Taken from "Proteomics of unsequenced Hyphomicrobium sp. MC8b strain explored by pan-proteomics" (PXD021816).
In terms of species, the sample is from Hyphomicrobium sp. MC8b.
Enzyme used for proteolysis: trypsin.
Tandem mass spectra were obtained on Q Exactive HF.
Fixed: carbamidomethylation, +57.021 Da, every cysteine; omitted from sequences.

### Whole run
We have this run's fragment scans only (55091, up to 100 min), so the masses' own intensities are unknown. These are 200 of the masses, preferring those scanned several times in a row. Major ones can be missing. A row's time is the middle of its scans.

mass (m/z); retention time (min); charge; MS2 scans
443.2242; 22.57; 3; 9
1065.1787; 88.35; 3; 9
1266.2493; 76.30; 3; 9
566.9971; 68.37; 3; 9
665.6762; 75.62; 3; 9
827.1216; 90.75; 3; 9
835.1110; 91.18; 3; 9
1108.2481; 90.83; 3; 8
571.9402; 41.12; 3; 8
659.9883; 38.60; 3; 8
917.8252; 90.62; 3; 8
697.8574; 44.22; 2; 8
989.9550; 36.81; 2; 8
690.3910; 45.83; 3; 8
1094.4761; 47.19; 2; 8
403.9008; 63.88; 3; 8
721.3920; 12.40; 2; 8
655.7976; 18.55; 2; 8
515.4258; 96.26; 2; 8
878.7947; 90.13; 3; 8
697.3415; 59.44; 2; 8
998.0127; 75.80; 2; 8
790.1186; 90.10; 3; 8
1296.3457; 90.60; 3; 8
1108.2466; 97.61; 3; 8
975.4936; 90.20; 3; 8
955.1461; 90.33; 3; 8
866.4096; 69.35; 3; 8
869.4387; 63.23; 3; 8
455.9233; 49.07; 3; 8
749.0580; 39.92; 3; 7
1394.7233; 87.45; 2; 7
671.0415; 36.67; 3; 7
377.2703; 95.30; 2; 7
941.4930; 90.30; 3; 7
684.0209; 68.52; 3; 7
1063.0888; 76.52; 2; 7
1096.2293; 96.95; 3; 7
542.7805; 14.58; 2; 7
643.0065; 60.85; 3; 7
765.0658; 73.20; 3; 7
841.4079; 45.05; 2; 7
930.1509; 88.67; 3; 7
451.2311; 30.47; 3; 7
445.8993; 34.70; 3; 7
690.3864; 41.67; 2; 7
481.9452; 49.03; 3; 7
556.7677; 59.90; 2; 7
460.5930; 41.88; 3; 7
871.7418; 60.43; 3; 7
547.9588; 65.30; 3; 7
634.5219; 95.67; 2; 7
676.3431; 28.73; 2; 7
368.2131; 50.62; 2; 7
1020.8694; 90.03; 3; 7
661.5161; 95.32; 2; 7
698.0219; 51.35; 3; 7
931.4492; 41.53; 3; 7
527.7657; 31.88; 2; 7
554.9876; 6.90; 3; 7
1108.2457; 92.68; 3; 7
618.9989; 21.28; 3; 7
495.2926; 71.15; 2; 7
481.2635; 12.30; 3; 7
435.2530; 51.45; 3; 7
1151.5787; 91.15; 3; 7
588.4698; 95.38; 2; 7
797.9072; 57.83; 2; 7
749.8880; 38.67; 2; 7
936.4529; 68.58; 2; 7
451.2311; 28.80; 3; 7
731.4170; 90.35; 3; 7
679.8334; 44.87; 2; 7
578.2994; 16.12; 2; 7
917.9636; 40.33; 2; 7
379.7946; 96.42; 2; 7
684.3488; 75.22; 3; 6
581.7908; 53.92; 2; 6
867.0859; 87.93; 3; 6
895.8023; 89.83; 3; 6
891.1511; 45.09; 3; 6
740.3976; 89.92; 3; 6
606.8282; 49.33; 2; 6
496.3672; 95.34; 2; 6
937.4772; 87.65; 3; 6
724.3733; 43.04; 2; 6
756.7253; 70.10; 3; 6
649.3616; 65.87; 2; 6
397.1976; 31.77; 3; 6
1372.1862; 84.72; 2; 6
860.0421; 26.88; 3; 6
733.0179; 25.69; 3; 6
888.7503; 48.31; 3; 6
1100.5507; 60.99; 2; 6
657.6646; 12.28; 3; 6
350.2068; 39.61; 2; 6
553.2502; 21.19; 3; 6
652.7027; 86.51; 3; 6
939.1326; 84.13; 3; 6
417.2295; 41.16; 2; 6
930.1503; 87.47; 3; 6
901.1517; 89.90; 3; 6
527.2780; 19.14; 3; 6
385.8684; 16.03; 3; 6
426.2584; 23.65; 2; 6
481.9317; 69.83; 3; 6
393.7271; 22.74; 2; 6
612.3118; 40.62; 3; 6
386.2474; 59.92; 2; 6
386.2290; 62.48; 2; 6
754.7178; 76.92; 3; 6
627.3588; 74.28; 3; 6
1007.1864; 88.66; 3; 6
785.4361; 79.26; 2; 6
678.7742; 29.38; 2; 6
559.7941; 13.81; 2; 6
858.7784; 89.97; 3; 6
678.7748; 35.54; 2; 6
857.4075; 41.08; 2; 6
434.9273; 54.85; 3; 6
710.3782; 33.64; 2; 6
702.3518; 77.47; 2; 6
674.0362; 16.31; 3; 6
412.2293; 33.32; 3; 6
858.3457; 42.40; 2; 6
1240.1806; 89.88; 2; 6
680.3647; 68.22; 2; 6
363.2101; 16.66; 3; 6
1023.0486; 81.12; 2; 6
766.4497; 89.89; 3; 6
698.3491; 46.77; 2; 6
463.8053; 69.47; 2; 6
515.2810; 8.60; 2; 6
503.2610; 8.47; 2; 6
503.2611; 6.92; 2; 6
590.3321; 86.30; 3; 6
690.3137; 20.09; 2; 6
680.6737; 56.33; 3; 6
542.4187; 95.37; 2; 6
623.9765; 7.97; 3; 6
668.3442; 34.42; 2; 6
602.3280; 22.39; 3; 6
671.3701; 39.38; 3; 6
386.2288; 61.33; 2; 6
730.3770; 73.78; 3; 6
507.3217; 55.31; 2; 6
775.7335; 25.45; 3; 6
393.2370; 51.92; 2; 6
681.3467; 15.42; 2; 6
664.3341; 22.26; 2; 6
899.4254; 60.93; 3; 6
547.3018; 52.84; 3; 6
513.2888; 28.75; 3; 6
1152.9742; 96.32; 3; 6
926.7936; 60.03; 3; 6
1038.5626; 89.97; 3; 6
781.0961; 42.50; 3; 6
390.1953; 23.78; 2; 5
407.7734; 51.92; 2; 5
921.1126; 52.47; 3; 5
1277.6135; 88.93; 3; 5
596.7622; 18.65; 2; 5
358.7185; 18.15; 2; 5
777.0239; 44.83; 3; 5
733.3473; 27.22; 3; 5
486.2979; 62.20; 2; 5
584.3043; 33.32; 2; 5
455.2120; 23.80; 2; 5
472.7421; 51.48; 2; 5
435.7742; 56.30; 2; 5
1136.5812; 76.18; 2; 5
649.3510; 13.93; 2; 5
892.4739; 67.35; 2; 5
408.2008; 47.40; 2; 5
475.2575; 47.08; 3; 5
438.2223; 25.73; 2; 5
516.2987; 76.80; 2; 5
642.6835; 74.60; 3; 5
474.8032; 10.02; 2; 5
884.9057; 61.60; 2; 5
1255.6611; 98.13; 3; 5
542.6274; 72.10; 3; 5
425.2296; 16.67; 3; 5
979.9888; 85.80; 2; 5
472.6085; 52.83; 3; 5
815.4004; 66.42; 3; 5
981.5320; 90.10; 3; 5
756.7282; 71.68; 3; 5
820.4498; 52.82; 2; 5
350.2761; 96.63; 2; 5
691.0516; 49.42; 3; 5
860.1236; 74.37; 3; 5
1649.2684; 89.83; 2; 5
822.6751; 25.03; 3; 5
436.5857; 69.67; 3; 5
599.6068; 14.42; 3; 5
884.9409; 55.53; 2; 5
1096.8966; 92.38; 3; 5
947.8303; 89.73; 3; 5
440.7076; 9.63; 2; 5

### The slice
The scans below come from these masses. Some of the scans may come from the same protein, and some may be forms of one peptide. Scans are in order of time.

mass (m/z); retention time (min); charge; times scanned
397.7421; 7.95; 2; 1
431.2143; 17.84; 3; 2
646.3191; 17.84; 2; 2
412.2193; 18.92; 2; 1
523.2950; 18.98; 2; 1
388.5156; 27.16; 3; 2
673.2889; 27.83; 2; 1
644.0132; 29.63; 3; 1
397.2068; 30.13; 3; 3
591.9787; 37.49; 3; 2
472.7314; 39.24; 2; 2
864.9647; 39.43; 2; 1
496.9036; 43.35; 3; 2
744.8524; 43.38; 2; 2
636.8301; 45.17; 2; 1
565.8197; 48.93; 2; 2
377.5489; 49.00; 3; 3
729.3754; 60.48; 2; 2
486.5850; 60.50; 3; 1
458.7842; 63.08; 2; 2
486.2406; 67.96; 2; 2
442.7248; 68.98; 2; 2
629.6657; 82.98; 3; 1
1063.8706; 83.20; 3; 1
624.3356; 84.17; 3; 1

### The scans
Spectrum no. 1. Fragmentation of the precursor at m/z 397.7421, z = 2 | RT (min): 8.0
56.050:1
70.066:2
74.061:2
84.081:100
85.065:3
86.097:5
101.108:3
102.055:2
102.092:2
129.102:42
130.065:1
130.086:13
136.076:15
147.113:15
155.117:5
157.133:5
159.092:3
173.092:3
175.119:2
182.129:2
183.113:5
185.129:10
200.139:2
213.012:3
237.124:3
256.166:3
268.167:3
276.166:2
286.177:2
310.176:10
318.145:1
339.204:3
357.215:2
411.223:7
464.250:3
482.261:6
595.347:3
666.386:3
Peptide candidates:
1) KAIATYK (99%)
Protein: Large ribosomal subunit protein uL5 (rplE, A0A1I7NCW1, Hyphomicrobium facile)
Ion assignments: 74.061 (T immonium); 84.081 (K-NH3 immonium); 86.097 (L/I immonium); 101.108 (a1); 129.102 (y1-H2O); 130.086 (y1-NH3); 136.076 (Y immonium); 147.113 (y1); 182.129 (b2-H2O); 183.113 (b2-NH3); 200.139 (b2); 256.166 (AIA internal); 268.167 (IAT-H2O internal); 286.177 (IAT internal); 310.176 (y2); 357.215 (AIAT internal); 411.223 (y3); 464.250 (y4-H2O); 482.261 (y4); 595.347 (y5); 666.386 (y6)

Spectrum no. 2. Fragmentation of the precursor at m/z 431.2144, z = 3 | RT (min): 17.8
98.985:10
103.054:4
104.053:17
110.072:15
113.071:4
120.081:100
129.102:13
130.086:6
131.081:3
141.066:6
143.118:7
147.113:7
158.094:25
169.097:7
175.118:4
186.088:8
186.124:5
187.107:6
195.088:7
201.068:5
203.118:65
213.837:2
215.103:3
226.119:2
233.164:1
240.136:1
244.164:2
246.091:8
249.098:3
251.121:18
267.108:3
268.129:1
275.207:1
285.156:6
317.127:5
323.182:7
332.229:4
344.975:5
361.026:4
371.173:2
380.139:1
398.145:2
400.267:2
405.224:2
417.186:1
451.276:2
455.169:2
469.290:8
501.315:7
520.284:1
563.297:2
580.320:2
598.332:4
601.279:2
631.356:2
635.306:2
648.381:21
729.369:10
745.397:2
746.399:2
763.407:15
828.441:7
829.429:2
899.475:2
Peptide candidates:
1) FMNAVMEHGKK (99%)
Protein: Small ribosomal subunit protein uS7 (rpsG, A0A1I7ND79, Hyphomicrobium facile)
Ion assignments: 104.053 (M immonium); 110.072 (H immonium); 120.081 (F immonium); 129.102 (y1-H2O); 130.086 (y1-NH3); 147.113 (y1); 251.121 (a2); 275.207 (y2); 285.156 (NAV internal); 317.127 (MNA internal); 323.182 (HGK internal); 332.229 (y3); 451.276 (y4-H2O); 455.169 (MEHG internal); 469.290 (y4); 580.320 (y5-H2O); 598.332 (y5); 729.369 (y6); 828.441 (y7); 899.475 (y8)

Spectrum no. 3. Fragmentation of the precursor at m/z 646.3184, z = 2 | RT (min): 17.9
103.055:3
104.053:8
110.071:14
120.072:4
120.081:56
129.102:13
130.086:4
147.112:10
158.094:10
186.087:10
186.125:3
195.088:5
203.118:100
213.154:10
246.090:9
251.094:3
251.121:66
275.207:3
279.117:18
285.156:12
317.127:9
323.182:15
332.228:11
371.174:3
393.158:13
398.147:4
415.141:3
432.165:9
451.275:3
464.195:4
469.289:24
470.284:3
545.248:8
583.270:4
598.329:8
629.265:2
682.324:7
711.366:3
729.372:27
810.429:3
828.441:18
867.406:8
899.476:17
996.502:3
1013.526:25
Same neutral mass as scan 2, at another charge and at about the same time. Shared peaks include that scan's y1, y2, y3, y4, y5, y6, y7 and y8.
Peptide candidates:
1) FMNAVMEHGKK (99%)
Protein: Small ribosomal subunit protein uS7 (rpsG, A0A1I7ND79, Hyphomicrobium facile)
Ion assignments: 104.053 (M immonium); 110.071 (H immonium); 120.081 (F immonium); 129.102 (y1-H2O); 130.086 (y1-NH3); 147.112 (y1); 158.094 (NA-CO internal); 186.087 (NA internal); 186.125 (GK internal); 195.088 (HG internal); 246.090 (MN internal); 251.121 (a2); 275.207 (y2); 279.117 (b2); 285.156 (NAV internal); 317.127 (MNA internal); 323.182 (HGK internal); 332.228 (y3); 393.158 (b3); 398.147 (MEH internal); 451.275 (y4-H2O); 464.195 (b4); 469.289 (y4); 545.248 (b5-H2O); 598.329 (y5); 711.366 (y6-H2O); 729.372 (y6); 810.429 (y7-H2O); 828.441 (y7); 899.476 (y8); 996.502 (y9-NH3); 1013.526 (y9)

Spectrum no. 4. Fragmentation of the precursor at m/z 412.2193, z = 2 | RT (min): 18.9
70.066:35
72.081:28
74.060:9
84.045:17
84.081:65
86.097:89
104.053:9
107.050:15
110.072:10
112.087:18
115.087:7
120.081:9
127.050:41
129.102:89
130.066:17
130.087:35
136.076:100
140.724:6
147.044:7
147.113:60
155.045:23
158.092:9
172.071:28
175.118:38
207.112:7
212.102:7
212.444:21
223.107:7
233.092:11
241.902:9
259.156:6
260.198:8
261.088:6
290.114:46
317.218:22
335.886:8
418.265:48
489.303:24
Peptide candidates:
1) GNYATGLK (95%)
Protein: Large ribosomal subunit protein uL5 (rplE, A0A1I7NCW1, Hyphomicrobium facile)
Ion assignments: 74.060 (T immonium); 84.081 (K-NH3 immonium); 86.097 (L/I immonium); 129.102 (y1-H2O); 130.087 (y1-NH3); 136.076 (Y immonium); 147.113 (y1); 155.045 (b2-NH3); 172.071 (b2); 260.198 (y2); 317.218 (y3); 418.265 (y4); 489.303 (y5)

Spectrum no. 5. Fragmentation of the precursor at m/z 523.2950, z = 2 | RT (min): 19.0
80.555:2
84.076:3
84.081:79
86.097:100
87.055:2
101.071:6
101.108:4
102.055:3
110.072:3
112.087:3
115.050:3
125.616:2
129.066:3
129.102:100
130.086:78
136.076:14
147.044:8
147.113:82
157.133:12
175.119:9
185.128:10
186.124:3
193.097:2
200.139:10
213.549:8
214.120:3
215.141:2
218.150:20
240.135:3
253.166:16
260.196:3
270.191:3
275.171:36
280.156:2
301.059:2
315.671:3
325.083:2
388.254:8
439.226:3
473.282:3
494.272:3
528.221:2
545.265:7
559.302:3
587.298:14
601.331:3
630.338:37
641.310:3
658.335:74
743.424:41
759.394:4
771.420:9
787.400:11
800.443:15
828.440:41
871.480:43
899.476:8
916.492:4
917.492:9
Peptide candidates:
1) LREGMAIGAK (99%)
Protein: Large ribosomal subunit protein uL5 (rplE, A0A1I7NCW1, Hyphomicrobium facile)
Ion assignments: 84.081 (K-NH3 immonium); 86.097 (L/I immonium); 101.071 (GA-CO internal); 101.108 (K immonium); 102.055 (E immonium); 112.087 (R-NH3 immonium); 129.066 (GA internal); 129.102 (y1-H2O); 130.086 (y1-NH3); 147.113 (y1); 157.133 (AI-CO internal); 185.128 (AI internal); 200.139 (y2-H2O); 218.150 (y2); 253.166 (b2-NH3); 270.191 (b2); 275.171 (y3); 315.671 (y7-NH3 2+); 388.254 (y4); 439.226 (b4-NH3); 559.302 (a5); 587.298 (b5); 630.338 (a6); 641.310 (b6-NH3); 658.335 (b6); 743.424 (a7); 771.420 (b7); 800.443 (a8); 828.440 (b8); 871.480 (a9); 899.476 (b9)

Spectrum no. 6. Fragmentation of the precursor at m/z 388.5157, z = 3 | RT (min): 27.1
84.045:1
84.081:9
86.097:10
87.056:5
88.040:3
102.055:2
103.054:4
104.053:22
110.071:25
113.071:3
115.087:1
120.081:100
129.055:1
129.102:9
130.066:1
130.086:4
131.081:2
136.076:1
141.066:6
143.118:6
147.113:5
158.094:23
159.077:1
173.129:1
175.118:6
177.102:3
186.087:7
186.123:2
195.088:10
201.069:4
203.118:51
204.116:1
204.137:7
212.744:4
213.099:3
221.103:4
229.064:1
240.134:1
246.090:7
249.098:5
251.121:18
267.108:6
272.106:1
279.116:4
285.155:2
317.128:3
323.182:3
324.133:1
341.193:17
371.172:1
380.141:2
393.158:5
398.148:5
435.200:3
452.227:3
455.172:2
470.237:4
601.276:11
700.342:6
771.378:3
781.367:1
Relative to scan 2, this peptide measures about 128.10 Da lighter. Shared peaks include scan 2's y1. Moved by the same mass: that scan's y3 to 204.137 (y2 here), y4 to 341.193 (y3 here), y5 to 470.237 (y4 here), y6 to 601.276 (y5 here), y7 to 700.342 (y6 here).
Peptide candidates:
1) FMNAVMEHGK (99%)
Protein: Small ribosomal subunit protein uS7 (rpsG, A0A1I7ND79, Hyphomicrobium facile)
Ion assignments: 84.045 (E-H2O immonium); 84.081 (K-NH3 immonium); 87.056 (N immonium); 102.055 (E immonium); 104.053 (M immonium); 110.071 (H immonium); 120.081 (F immonium); 129.102 (y1-H2O); 130.086 (y1-NH3); 147.113 (y1); 158.094 (NA-CO internal); 186.087 (NA internal); 186.123 (y2-H2O); 195.088 (HG internal); 204.137 (y2); 246.090 (MN internal); 249.098 (EH-H2O internal); 251.121 (a2); 267.108 (EH internal); 279.116 (b2); 285.155 (NAV internal); 317.128 (MNA internal); 323.182 (y3-H2O); 341.193 (y3); 380.141 (MEH-H2O internal); 393.158 (b3); 398.148 (MEH internal); 452.227 (y4-H2O); 455.172 (MEHG internal); 470.237 (y4); 601.276 (y5); 700.342 (y6); 771.378 (y7)

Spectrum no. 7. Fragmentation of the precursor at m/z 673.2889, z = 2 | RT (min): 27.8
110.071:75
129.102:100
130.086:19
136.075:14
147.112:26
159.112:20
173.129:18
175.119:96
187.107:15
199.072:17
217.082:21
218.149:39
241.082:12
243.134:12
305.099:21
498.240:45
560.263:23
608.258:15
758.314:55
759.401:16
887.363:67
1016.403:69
Peptide candidates:
1) ESIEEMEHADR (99%)
Ion assignments: 110.071 (H immonium); 175.119 (y1); 199.072 (b2-H2O); 217.082 (b2); 243.134 (IE internal); 498.240 (y4); 758.314 (y6); 887.363 (y7); 1016.403 (y8)

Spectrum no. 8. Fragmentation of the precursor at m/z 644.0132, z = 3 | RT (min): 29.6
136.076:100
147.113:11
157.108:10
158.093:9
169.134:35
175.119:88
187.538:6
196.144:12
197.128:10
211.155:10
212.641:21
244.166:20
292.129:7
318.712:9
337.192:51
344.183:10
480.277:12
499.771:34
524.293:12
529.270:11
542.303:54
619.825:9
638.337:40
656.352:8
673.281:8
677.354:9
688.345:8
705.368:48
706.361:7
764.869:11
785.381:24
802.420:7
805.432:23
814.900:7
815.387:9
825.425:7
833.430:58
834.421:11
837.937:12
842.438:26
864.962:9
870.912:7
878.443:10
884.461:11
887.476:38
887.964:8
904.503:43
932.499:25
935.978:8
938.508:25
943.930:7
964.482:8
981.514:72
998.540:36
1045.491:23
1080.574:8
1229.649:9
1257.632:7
Peptide candidates:
1) RVGGATYQVPVEVRNER (99%)
Protein: Small ribosomal subunit protein uS7 (rpsG, A0A1I7ND79, Hyphomicrobium facile)
Ion assignments: 136.076 (Y immonium); 157.108 (y1-H2O); 158.093 (y1-NH3); 169.134 (VP-CO internal); 175.119 (y1); 197.128 (VP internal); 292.129 (YQ internal); 337.192 (y5 2+); 344.183 (b7-H2O 2+); 499.771 (y8 2+); 524.293 (b6-H2O); 542.303 (b6); 638.337 (precursor-NH3 3+); 656.352 (y5-NH3); 688.345 (b7-NH3); 705.368 (b7); 785.381 (y6-NH3); 802.420 (y6); 805.432 (b15-NH3 2+); 833.430 (b8); 837.937 (y15 2+); 884.461 (y7-NH3); 887.476 (y16 2+); 904.503 (a9); 932.499 (b9); 981.514 (y8-NH3); 998.540 (y8); 1080.574 (y9-NH3)

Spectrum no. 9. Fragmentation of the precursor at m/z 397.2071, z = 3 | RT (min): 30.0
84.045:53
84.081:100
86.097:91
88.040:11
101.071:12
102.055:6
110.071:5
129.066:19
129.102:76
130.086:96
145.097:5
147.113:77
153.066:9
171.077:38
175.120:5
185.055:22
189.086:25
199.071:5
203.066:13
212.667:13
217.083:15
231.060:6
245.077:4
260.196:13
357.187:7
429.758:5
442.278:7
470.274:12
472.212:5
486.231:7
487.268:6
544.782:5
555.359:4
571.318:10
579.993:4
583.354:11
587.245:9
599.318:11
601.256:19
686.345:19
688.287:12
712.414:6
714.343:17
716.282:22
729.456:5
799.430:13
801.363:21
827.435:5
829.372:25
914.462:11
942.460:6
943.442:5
Peptide candidates:
1) TDDEARELLK (99%)
Protein: a variant or close relative of Large ribosomal subunit protein uL5 (rplE, A0A1I7NCW1, Hyphomicrobium facile)
Ion assignments: 84.045 (E-H2O immonium); 84.081 (K-NH3 immonium); 86.097 (L/I immonium); 88.040 (D immonium); 102.055 (E immonium); 129.102 (y1-H2O); 130.086 (y1-NH3); 147.113 (y1); 189.086 (a2); 199.071 (b2-H2O); 217.083 (b2); 260.196 (y2); 357.187 (EAR internal); 429.758 (y7 2+); 470.274 (AREL internal); 472.212 (DEAR internal); 486.231 (EARE internal); 487.268 (y8 2+); 544.782 (y9 2+); 688.287 (b6); 729.456 (y6)

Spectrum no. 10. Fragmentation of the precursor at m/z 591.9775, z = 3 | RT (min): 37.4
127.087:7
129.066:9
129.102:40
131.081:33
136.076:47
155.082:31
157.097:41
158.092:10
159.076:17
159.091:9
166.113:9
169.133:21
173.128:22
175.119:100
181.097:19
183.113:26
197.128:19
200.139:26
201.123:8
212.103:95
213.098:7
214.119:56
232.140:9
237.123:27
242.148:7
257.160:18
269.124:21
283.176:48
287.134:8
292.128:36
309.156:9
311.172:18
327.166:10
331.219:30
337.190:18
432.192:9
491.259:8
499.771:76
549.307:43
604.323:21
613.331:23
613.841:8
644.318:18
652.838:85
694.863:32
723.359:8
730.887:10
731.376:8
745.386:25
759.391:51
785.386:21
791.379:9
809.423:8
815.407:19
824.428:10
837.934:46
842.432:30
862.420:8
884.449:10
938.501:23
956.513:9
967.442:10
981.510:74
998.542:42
Relative to scan 8, the neutral mass is about 156.11 Da lighter. Shared peaks include that scan's y1, y5 2+, y8, y8 2+ and y15 2+. Shifted by that mass, divided by the ion's charge: that scan's y16 2+ to 809.423 (y14 2+ here).
Peptide candidates:
1) VGGATYQVPVEVRNER (99%)
Protein: Small ribosomal subunit protein uS7 (rpsG, A0A1I7ND79, Hyphomicrobium facile)
Ion assignments: 129.066 (GA internal); 129.102 (a2); 136.076 (Y immonium); 157.097 (b2); 158.092 (y1-NH3); 169.133 (VP-CO internal); 175.119 (y1); 197.128 (VP internal); 214.119 (b3); 287.134 (y2-NH3); 292.128 (YQ internal); 337.190 (y5 2+); 491.259 (y8-NH3 2+); 499.771 (y8 2+); 549.307 (y9 2+); 604.323 (y10-H2O 2+); 613.331 (y10 2+); 694.863 (y11 2+); 745.386 (y12 2+); 785.386 (y6-NH3); 809.423 (y14 2+); 837.934 (y15 2+); 884.449 (y7-NH3); 981.510 (y8-NH3); 998.542 (y8)

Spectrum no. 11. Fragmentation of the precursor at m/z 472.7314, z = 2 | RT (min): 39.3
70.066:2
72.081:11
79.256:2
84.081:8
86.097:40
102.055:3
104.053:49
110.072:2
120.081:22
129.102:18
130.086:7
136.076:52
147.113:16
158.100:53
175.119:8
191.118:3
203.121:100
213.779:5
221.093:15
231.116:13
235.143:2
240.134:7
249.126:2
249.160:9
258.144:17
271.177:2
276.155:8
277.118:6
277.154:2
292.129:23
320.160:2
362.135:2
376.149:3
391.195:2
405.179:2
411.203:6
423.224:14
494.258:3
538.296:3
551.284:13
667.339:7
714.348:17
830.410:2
Peptide candidates:
1) MVYGAFEK (99%)
Protein: a variant or close relative of Small ribosomal subunit protein uS7 (rpsG, A0A1I7ND79, Hyphomicrobium facile)
Ion assignments: 72.081 (V immonium); 84.081 (K-NH3 immonium); 102.055 (E immonium); 104.053 (M immonium); 120.081 (F immonium); 129.102 (y1-H2O); 130.086 (y1-NH3); 136.076 (Y immonium); 147.113 (y1); 203.121 (a2); 221.093 (YG internal); 231.116 (b2); 249.126 (FE-CO internal); 258.144 (y2-H2O); 276.155 (y2); 277.118 (FE internal); 292.129 (YGA internal); 320.160 (VYG internal); 391.195 (VYGA internal); 405.179 (GAFE internal); 423.224 (y3); 494.258 (y4); 551.284 (y5); 714.348 (y6)

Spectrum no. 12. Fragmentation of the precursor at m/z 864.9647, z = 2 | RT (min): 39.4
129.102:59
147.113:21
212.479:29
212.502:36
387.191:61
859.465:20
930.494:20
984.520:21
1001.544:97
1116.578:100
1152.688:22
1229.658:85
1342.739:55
Peptide candidates:
1) LSGELLDAANNRGTAVK (90%)
Protein: Small ribosomal subunit protein uS7 (rpsG, A0A1I7ND79, Hyphomicrobium facile)
Ion assignments: 129.102 (y1-H2O); 147.113 (y1); 387.191 (b4); 859.465 (y8); 930.494 (y9); 984.520 (y10-NH3); 1001.544 (y10); 1116.578 (y11); 1229.658 (y12); 1342.739 (y13)

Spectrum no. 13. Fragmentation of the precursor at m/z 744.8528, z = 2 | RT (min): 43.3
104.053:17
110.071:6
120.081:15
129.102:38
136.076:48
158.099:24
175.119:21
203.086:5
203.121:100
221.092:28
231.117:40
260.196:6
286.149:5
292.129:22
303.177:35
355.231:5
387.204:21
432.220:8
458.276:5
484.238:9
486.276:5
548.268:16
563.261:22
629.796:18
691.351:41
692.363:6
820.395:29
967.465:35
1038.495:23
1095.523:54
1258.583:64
Peptide candidates: none found

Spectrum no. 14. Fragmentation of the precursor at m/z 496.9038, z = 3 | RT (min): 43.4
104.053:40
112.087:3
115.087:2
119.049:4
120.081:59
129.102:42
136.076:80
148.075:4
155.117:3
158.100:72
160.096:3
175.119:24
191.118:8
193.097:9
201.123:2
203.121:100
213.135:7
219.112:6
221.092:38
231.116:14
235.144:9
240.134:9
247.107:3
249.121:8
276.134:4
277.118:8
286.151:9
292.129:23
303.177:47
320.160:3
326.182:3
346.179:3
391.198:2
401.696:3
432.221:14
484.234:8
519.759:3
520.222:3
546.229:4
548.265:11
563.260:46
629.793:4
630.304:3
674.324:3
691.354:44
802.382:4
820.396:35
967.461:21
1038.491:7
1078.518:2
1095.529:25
Peptide candidates: no reliable match

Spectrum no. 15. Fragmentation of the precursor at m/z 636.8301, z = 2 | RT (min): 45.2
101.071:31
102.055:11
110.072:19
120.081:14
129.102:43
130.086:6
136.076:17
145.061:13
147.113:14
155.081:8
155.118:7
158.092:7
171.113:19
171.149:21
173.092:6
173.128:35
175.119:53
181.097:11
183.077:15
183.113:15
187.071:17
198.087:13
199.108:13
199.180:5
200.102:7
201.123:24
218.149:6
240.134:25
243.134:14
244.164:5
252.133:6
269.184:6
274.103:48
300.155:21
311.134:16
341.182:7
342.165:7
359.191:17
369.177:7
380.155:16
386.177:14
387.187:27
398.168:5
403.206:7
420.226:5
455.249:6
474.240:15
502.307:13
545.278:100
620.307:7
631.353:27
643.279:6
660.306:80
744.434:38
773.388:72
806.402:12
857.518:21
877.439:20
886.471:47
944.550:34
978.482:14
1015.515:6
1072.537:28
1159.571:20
Relative to scan 12, this peptide measures about 456.27 Da lighter. Shared peaks include that scan's b4. Shifted by that mass: scan 12's y8 to 403.206 (y3 here), y10 to 545.278 (y5 here), y11 to 660.306 (y6 here), y12 to 773.388 (y7 here), y13 to 886.471 (y8 here).
Peptide candidates:
1) LSGELLDAANNR (99%)
Protein: Small ribosomal subunit protein uS7 (rpsG, A0A1I7ND79, Hyphomicrobium facile)
Ion assignments: 102.055 (E immonium); 145.061 (SG internal); 158.092 (y1-NH3); 173.128 (a2); 175.119 (y1); 183.113 (b2-H2O); 187.071 (GE internal); 201.123 (b2); 240.134 (b3-H2O); 243.134 (EL internal); 274.103 (SGE internal); 300.155 (GEL internal); 359.191 (a4); 369.177 (b4-H2O); 386.177 (y3-NH3); 387.187 (b4); 403.206 (y3); 474.240 (y4); 545.278 (y5); 643.279 (y6-NH3); 660.306 (y6); 773.388 (y7); 886.471 (y8); 1015.515 (y9); 1072.537 (y10); 1159.571 (y11)
Probably mixed in: VVPTASVAEMAAK (2+, m/z 637.34): 147.113 (y1); 218.149 (y2); 420.226 (y4); 620.307 (y6); 806.402 (y8); 877.439 (y9)

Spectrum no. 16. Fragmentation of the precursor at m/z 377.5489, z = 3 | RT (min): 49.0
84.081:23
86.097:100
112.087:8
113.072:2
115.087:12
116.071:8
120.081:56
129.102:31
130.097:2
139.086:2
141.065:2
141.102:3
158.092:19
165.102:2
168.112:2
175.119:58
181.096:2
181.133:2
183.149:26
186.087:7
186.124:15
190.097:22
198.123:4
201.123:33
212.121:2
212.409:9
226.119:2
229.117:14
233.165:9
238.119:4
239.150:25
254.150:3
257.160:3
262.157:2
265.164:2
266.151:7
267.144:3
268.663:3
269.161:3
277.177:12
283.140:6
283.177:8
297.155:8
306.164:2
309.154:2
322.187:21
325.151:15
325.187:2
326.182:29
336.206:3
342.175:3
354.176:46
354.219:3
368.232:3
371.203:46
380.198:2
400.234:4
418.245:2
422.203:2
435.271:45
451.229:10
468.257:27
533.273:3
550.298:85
Peptide candidates:
1) GKANPIDLFR (50%)
2) GKANPLDLFR (50%)
Protein: Small ribosomal subunit protein uS7 (rpsG, A0A1I7ND79, Hyphomicrobium facile)
Ion assignments (best match): 84.081 (K-NH3 immonium); 86.097 (L/I immonium); 112.087 (R-NH3 immonium); 120.081 (b3-H2O 2+); 158.092 (y1-NH3); 168.112 (b2-H2O); 175.119 (y1); 186.087 (AN internal); 186.124 (b2); 201.123 (ID-CO internal); 226.119 (b5-NH3 2+); 229.117 (ID internal); 239.150 (b3-H2O); 257.160 (b3); 283.140 (ANP internal); 322.187 (y2); 325.187 (NPI internal); 354.176 (b4-NH3); 371.203 (b4); 418.245 (y3-NH3); 435.271 (y3); 451.229 (b5-NH3); 468.257 (b5); 533.273 (y4-NH3); 550.298 (y4)

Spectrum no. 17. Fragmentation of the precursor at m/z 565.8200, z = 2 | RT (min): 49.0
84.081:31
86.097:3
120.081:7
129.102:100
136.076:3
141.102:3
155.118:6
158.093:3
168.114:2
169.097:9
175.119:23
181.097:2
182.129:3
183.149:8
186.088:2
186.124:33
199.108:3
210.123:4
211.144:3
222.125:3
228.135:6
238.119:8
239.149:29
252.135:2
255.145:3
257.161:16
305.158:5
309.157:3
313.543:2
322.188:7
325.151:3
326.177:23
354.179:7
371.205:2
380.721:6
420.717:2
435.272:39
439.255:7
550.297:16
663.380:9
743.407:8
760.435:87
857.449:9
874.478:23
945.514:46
Peptide candidates:
1) GKANPIDLFR (50%)
2) GKANPLDLFR (50%)
Protein: Small ribosomal subunit protein uS7 (rpsG, A0A1I7ND79, Hyphomicrobium facile)
Ion assignments (best match): 84.081 (K-NH3 immonium); 86.097 (L/I immonium); 120.081 (F immonium); 158.093 (y1-NH3); 168.114 (b2-H2O); 169.097 (b2-NH3); 175.119 (y1); 183.149 (PI-CO internal); 186.088 (AN internal); 186.124 (b2); 211.144 (PI internal); 239.149 (b3-H2O); 257.161 (b3); 305.158 (y2-NH3); 322.188 (y2); 354.179 (b4-NH3); 371.205 (b4); 380.721 (y6 2+); 435.272 (y3); 439.255 (PIDL internal); 550.297 (y4); 663.380 (y5); 743.407 (y6-NH3); 760.435 (y6); 857.449 (y7-NH3); 874.478 (y7); 945.514 (y8)

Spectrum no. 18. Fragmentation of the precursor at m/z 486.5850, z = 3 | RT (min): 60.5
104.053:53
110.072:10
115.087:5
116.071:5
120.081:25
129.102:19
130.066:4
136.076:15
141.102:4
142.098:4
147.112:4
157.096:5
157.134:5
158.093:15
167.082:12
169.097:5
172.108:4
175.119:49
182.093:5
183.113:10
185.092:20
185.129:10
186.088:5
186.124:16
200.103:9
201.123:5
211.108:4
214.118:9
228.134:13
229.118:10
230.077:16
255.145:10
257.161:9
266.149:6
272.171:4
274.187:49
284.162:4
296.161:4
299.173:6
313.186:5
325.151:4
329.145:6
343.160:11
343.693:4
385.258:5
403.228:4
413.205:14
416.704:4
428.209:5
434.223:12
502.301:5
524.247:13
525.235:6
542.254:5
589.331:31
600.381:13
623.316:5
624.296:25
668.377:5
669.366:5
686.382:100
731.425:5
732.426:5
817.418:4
Peptide candidates:
1) QALDNVMPSVEVR (99%)
Protein: Small ribosomal subunit protein uS7 (rpsG, A0A1I7ND79, Hyphomicrobium facile)
Ion assignments: 104.053 (M immonium); 157.096 (PS-CO internal); 157.134 (AL-CO internal); 158.093 (y1-NH3); 167.082 (PS-H2O internal); 172.108 (a2); 175.119 (y1); 182.093 (b2-H2O); 185.092 (PS internal); 185.129 (AL internal); 186.124 (NV-CO internal); 200.103 (b2); 201.123 (LD-CO internal); 214.118 (NV internal); 229.118 (LD internal); 230.077 (DN internal); 257.161 (y2-NH3); 266.149 (PSV-H2O internal); 274.187 (y2); 284.162 (PSV internal); 296.161 (b3-NH3); 313.186 (b3); 329.145 (DNV internal); 343.160 (LDN internal); 343.693 (y6 2+); 403.228 (y3); 413.205 (PSVE internal); 428.209 (b4); 502.301 (y4); 524.247 (b5-H2O); 525.235 (b5-NH3); 542.254 (b5); 589.331 (y5); 623.316 (b6-H2O); 624.296 (b6-NH3); 668.377 (y6-H2O); 669.366 (y6-NH3); 686.382 (y6); 817.418 (y7)

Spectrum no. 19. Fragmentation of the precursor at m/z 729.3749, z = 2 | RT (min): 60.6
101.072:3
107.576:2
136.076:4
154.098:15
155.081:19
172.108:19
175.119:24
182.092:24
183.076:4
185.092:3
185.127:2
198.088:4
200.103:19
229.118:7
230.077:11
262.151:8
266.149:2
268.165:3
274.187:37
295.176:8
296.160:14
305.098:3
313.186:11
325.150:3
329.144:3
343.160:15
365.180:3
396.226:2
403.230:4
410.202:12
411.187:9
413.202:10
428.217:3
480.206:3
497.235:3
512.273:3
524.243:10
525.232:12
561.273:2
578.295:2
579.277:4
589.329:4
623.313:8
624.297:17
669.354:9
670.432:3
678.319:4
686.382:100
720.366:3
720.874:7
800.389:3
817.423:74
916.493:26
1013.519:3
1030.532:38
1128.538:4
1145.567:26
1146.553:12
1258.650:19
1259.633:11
The same neutral mass as scan 18, in a different charge state and at about the same time. Recurring here: scan 18's b3, b4, y1, y2, y3, y5, y6 and y7.
Peptide candidates:
1) QALDNVMPSVEVR (99%)
Protein: Small ribosomal subunit protein uS7 (rpsG, A0A1I7ND79, Hyphomicrobium facile)
Ion assignments: 101.072 (a1); 172.108 (a2); 175.119 (y1); 182.092 (b2-H2O); 183.076 (b2-NH3); 185.092 (PS internal); 185.127 (AL internal); 200.103 (b2); 229.118 (LD internal); 230.077 (DN internal); 274.187 (y2); 295.176 (b3-H2O); 296.160 (b3-NH3); 313.186 (b3); 329.144 (DNV internal); 343.160 (LDN internal); 403.230 (y3); 410.202 (b4-H2O); 411.187 (b4-NH3); 413.202 (PSVE internal); 428.217 (b4); 512.273 (PSVEV internal); 524.243 (b5-H2O); 525.232 (b5-NH3); 589.329 (y5); 623.313 (b6-H2O); 624.297 (b6-NH3); 669.354 (y6-NH3); 686.382 (y6); 720.366 (precursor-H2O 2+); 800.389 (y7-NH3); 817.423 (y7); 916.493 (y8); 1030.532 (y9); 1128.538 (y10-NH3); 1145.567 (y10); 1258.650 (y11)

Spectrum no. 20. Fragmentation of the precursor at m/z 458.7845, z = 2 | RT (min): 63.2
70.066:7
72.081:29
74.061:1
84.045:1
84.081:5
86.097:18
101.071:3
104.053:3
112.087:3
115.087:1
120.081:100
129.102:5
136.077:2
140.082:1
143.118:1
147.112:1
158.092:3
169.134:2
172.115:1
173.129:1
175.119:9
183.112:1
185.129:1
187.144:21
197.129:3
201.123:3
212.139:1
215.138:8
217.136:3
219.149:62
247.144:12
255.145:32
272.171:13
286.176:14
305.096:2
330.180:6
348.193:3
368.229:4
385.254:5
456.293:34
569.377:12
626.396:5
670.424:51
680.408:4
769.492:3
Peptide candidates:
1) FVTIALPR (99%)
Protein: Large ribosomal subunit protein uL5 (rplE, A0A1I7NCW1, Hyphomicrobium facile)
Ion assignments: 70.066 (P immonium); 72.081 (V immonium); 74.061 (T immonium); 86.097 (L/I immonium); 112.087 (R-NH3 immonium); 120.081 (F immonium); 158.092 (y1-NH3); 173.129 (VT-CO internal); 175.119 (y1); 183.112 (VT-H2O internal); 185.129 (IA internal); 187.144 (TI-CO internal); 197.129 (TI-H2O internal); 201.123 (VT internal); 215.138 (TI internal); 219.149 (a2); 247.144 (b2); 255.145 (y2-NH3); 272.171 (y2); 286.176 (TIA internal); 330.180 (b3-H2O); 348.193 (b3); 368.229 (y3-NH3); 385.254 (y3); 456.293 (y4); 569.377 (y5); 670.424 (y6); 769.492 (y7)

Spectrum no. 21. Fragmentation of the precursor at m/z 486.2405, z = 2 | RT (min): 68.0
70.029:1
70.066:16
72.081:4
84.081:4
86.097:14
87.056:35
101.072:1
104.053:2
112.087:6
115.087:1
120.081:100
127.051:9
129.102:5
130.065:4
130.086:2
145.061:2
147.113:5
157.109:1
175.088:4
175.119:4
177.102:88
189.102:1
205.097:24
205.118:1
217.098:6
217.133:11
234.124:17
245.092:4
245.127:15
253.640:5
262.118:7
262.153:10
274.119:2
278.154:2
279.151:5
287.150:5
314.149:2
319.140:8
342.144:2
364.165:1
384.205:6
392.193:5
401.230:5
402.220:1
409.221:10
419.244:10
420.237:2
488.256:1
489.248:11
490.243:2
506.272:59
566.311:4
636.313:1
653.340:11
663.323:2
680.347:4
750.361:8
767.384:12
Peptide candidates:
1) GFNFPFRS (99%)
Protein: Large ribosomal subunit protein uL5 (rplE, A0A1I7NCW1, Hyphomicrobium facile)
Ion assignments: 70.066 (P immonium); 87.056 (N immonium); 112.087 (R-NH3 immonium); 120.081 (F immonium); 177.102 (a2); 205.097 (b2); 234.124 (FN-CO internal); 245.127 (y2-NH3); 253.640 (y4 2+); 262.118 (FN internal); 262.153 (y2); 319.140 (b3); 392.193 (y3-NH3); 401.230 (PFR internal); 409.221 (y3); 489.248 (y4-NH3); 506.272 (y4); 636.313 (y5-NH3); 653.340 (y5); 750.361 (y6-NH3); 767.384 (y6)

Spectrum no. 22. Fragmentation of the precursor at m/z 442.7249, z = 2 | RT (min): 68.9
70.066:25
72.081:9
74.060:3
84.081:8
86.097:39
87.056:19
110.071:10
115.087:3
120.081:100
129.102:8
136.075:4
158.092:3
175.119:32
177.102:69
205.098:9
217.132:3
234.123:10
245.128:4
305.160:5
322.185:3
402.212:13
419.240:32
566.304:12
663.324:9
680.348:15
Compared with scan 21, this peptide measures about 87.03 Da lighter. Shared peaks include scan 21's b2. Shifted by that mass: that scan's y2 to 175.119 (y1 here), y3 to 322.185 (y2 here), y4 to 419.240 (y3 here), y5 to 566.304 (y4 here), y6 to 680.348 (y5 here).
Peptide candidates:
1) GFNFPFR (99%)
Protein: Large ribosomal subunit protein uL5 (rplE, A0A1I7NCW1, Hyphomicrobium facile)
Ion assignments: 70.066 (P immonium); 87.056 (N immonium); 120.081 (F immonium); 158.092 (y1-NH3); 175.119 (y1); 177.102 (a2); 205.098 (b2); 217.132 (FP-CO internal); 245.128 (FP internal); 305.160 (y2-NH3); 322.185 (y2); 402.212 (y3-NH3); 419.240 (y3); 566.304 (y4); 663.324 (y5-NH3); 680.348 (y5)

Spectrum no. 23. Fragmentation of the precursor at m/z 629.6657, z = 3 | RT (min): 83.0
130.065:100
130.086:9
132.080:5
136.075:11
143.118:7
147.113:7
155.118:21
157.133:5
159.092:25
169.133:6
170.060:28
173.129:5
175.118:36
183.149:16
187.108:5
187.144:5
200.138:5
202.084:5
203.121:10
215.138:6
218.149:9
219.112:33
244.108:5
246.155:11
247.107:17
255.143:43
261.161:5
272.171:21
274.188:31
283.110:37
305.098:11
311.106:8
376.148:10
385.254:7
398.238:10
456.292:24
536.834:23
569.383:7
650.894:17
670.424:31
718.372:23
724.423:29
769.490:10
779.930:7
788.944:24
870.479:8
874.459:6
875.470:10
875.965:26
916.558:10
Compared with scan 20, this peptide measures about 970.42 Da heavier. The peaks in common include scan 20's y1, y2, y3, y4, y6 and y7.
Peptide candidates:
1) M(ox)YEFLDRFVTIALPR (99%)
Protein: Large ribosomal subunit protein uL5 (rplE, A0A1I7NCW1, Hyphomicrobium facile)
Ion assignments: 136.075 (Y immonium); 175.118 (y1); 187.144 (TI-CO internal); 215.138 (TI internal); 247.107 (b2-CH4SO); 255.143 (y2-NH3); 261.161 (FL internal); 272.171 (y2); 283.110 (a2); 311.106 (b2); 376.148 (b3-CH4SO); 385.254 (y3); 456.292 (y4); 536.834 (y9 2+); 650.894 (y11 2+); 670.424 (y6); 724.423 (y12 2+); 769.490 (y7); 788.944 (y13 2+); 870.479 (y14 2+); 916.558 (y8)

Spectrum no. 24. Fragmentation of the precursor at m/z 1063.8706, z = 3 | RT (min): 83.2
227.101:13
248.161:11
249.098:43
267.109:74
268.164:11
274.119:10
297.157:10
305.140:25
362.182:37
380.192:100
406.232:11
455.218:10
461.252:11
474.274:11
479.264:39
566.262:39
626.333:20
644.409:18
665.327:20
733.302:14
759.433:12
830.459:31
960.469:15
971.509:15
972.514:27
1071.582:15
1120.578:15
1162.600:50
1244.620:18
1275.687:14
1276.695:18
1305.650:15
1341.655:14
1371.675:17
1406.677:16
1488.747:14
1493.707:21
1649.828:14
Peptide candidates:
1) EHLVFPEIDYDKVDN(deam)VLGLDVIVCTSAK (80%)
2) EHLVFPEIDYDKVDNVLGLDVIVCTSAK with an M+1 precursor (5%)
Protein: Large ribosomal subunit protein uL5 (rplE, A0A1I7NCW1, Hyphomicrobium facile)
Ion assignments (best match): 227.101 (PE internal); 249.098 (b2-H2O); 267.109 (b2); 362.182 (b3-H2O); 380.192 (b3); 406.232 (y4); 455.218 (PEID internal); 461.252 (b4-H2O); 479.264 (b4); 566.262 (y5); 626.333 (b5); 665.327 (y6); 733.302 (PEIDYD internal); 1162.600 (y11); 1275.687 (y12); 1276.695 (y12 13C)

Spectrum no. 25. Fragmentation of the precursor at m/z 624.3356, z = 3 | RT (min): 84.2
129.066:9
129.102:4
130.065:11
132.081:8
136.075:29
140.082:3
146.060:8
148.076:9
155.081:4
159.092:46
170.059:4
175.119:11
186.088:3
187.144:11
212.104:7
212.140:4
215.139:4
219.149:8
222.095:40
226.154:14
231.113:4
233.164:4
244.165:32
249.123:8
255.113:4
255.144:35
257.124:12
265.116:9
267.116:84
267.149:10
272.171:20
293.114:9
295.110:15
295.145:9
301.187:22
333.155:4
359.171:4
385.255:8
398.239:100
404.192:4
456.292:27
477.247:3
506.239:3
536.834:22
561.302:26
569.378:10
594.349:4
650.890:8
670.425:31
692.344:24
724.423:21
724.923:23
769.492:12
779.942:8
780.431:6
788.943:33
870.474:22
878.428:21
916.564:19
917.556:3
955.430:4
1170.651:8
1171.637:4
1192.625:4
Compared with scan 23, this peptide measures about 15.99 Da lighter. Recurring here: scan 23's y6, y7, y8, y9 2+, y11 2+, y12 2+, y13 2+ and y14 2+. Moved by the same mass: scan 23's b2 to 295.110.
Peptide candidates:
1) MYEFLDRFVTIALPR (99%)
Protein: Large ribosomal subunit protein uL5 (rplE, A0A1I7NCW1, Hyphomicrobium facile)
Ion assignments: 136.075 (Y immonium); 175.119 (y1); 187.144 (TI-CO internal); 215.139 (TI internal); 255.144 (y2-NH3); 265.116 (YE-CO internal); 267.116 (a2); 272.171 (y2); 293.114 (YE internal); 295.110 (b2); 385.255 (y3); 456.292 (y4); 536.834 (y9 2+); 569.378 (y5); 594.349 (y10 2+); 650.890 (y11 2+); 670.425 (y6); 724.423 (y12 2+); 724.923 (y12 2+ 13C); 769.492 (y7); 779.942 (y13-H2O 2+); 780.431 (y13-NH3 2+); 788.943 (y13 2+); 870.474 (y14 2+); 916.564 (y8); 955.430 (b7)
Probably mixed in: AGQFFVGATLWMYPGPK (3+, m/z 623.98): 129.066 (b2); 244.165 (y2); 257.124 (b3); 301.187 (y3); 398.239 (y4); 404.192 (b4); 561.302 (y5); 692.344 (y6); 878.428 (y7)

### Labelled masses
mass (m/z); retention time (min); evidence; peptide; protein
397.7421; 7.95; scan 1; KAIATYK; rplE
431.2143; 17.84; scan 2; FMNAVMEHGKK; rpsG
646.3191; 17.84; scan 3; FMNAVMEHGKK; rpsG
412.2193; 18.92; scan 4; GNYATGLK; rplE
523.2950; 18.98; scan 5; LREGMAIGAK; rplE
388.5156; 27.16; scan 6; FMNAVMEHGK; rpsG
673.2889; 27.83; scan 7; ESIEEMEHADR; -
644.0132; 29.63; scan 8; RVGGATYQVPVEVRNER; rpsG
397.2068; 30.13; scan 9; TDDEARELLK; a variant or close relative of rplE
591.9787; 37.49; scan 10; VGGATYQVPVEVRNER; rpsG
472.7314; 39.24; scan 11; MVYGAFEK; a variant or close relative of rpsG
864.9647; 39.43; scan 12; LSGELLDAANNRGTAVK; rpsG
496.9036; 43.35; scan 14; not assigned; -
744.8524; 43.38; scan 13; not assigned; -
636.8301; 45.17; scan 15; LSGELLDAANNR; rpsG
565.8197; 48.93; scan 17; GKANPIDLFR (I or L uncertain); rpsG
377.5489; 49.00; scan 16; GKANPIDLFR (I or L uncertain); rpsG
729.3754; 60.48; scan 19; QALDNVMPSVEVR; rpsG
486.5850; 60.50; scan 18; QALDNVMPSVEVR; rpsG
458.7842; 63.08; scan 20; FVTIALPR; rplE
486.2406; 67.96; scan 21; GFNFPFRS; rplE
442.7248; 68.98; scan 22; GFNFPFR; rplE
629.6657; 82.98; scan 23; M(ox)YEFLDRFVTIALPR; rplE
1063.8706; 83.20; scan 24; EHLVFPEIDYDKVDN(deam)VLGLDVIVCTSAK (uncertain); rplE
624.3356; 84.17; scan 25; MYEFLDRFVTIALPR; rplE

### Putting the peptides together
- Scans 1, 4, 5, 9, 20, 21, 22, 23, 24 and 25: 9 peptides of Large ribosomal subunit protein uL5 (rplE, A0A1I7NCW1, Hyphomicrobium facile) or of its close relatives.
- Scans 2, 3, 6, 8, 10, 11, 12, 15, 16, 17, 18 and 19: 9 peptides of Small ribosomal subunit protein uS7 (rpsG, A0A1I7ND79, Hyphomicrobium facile) or of its close relatives.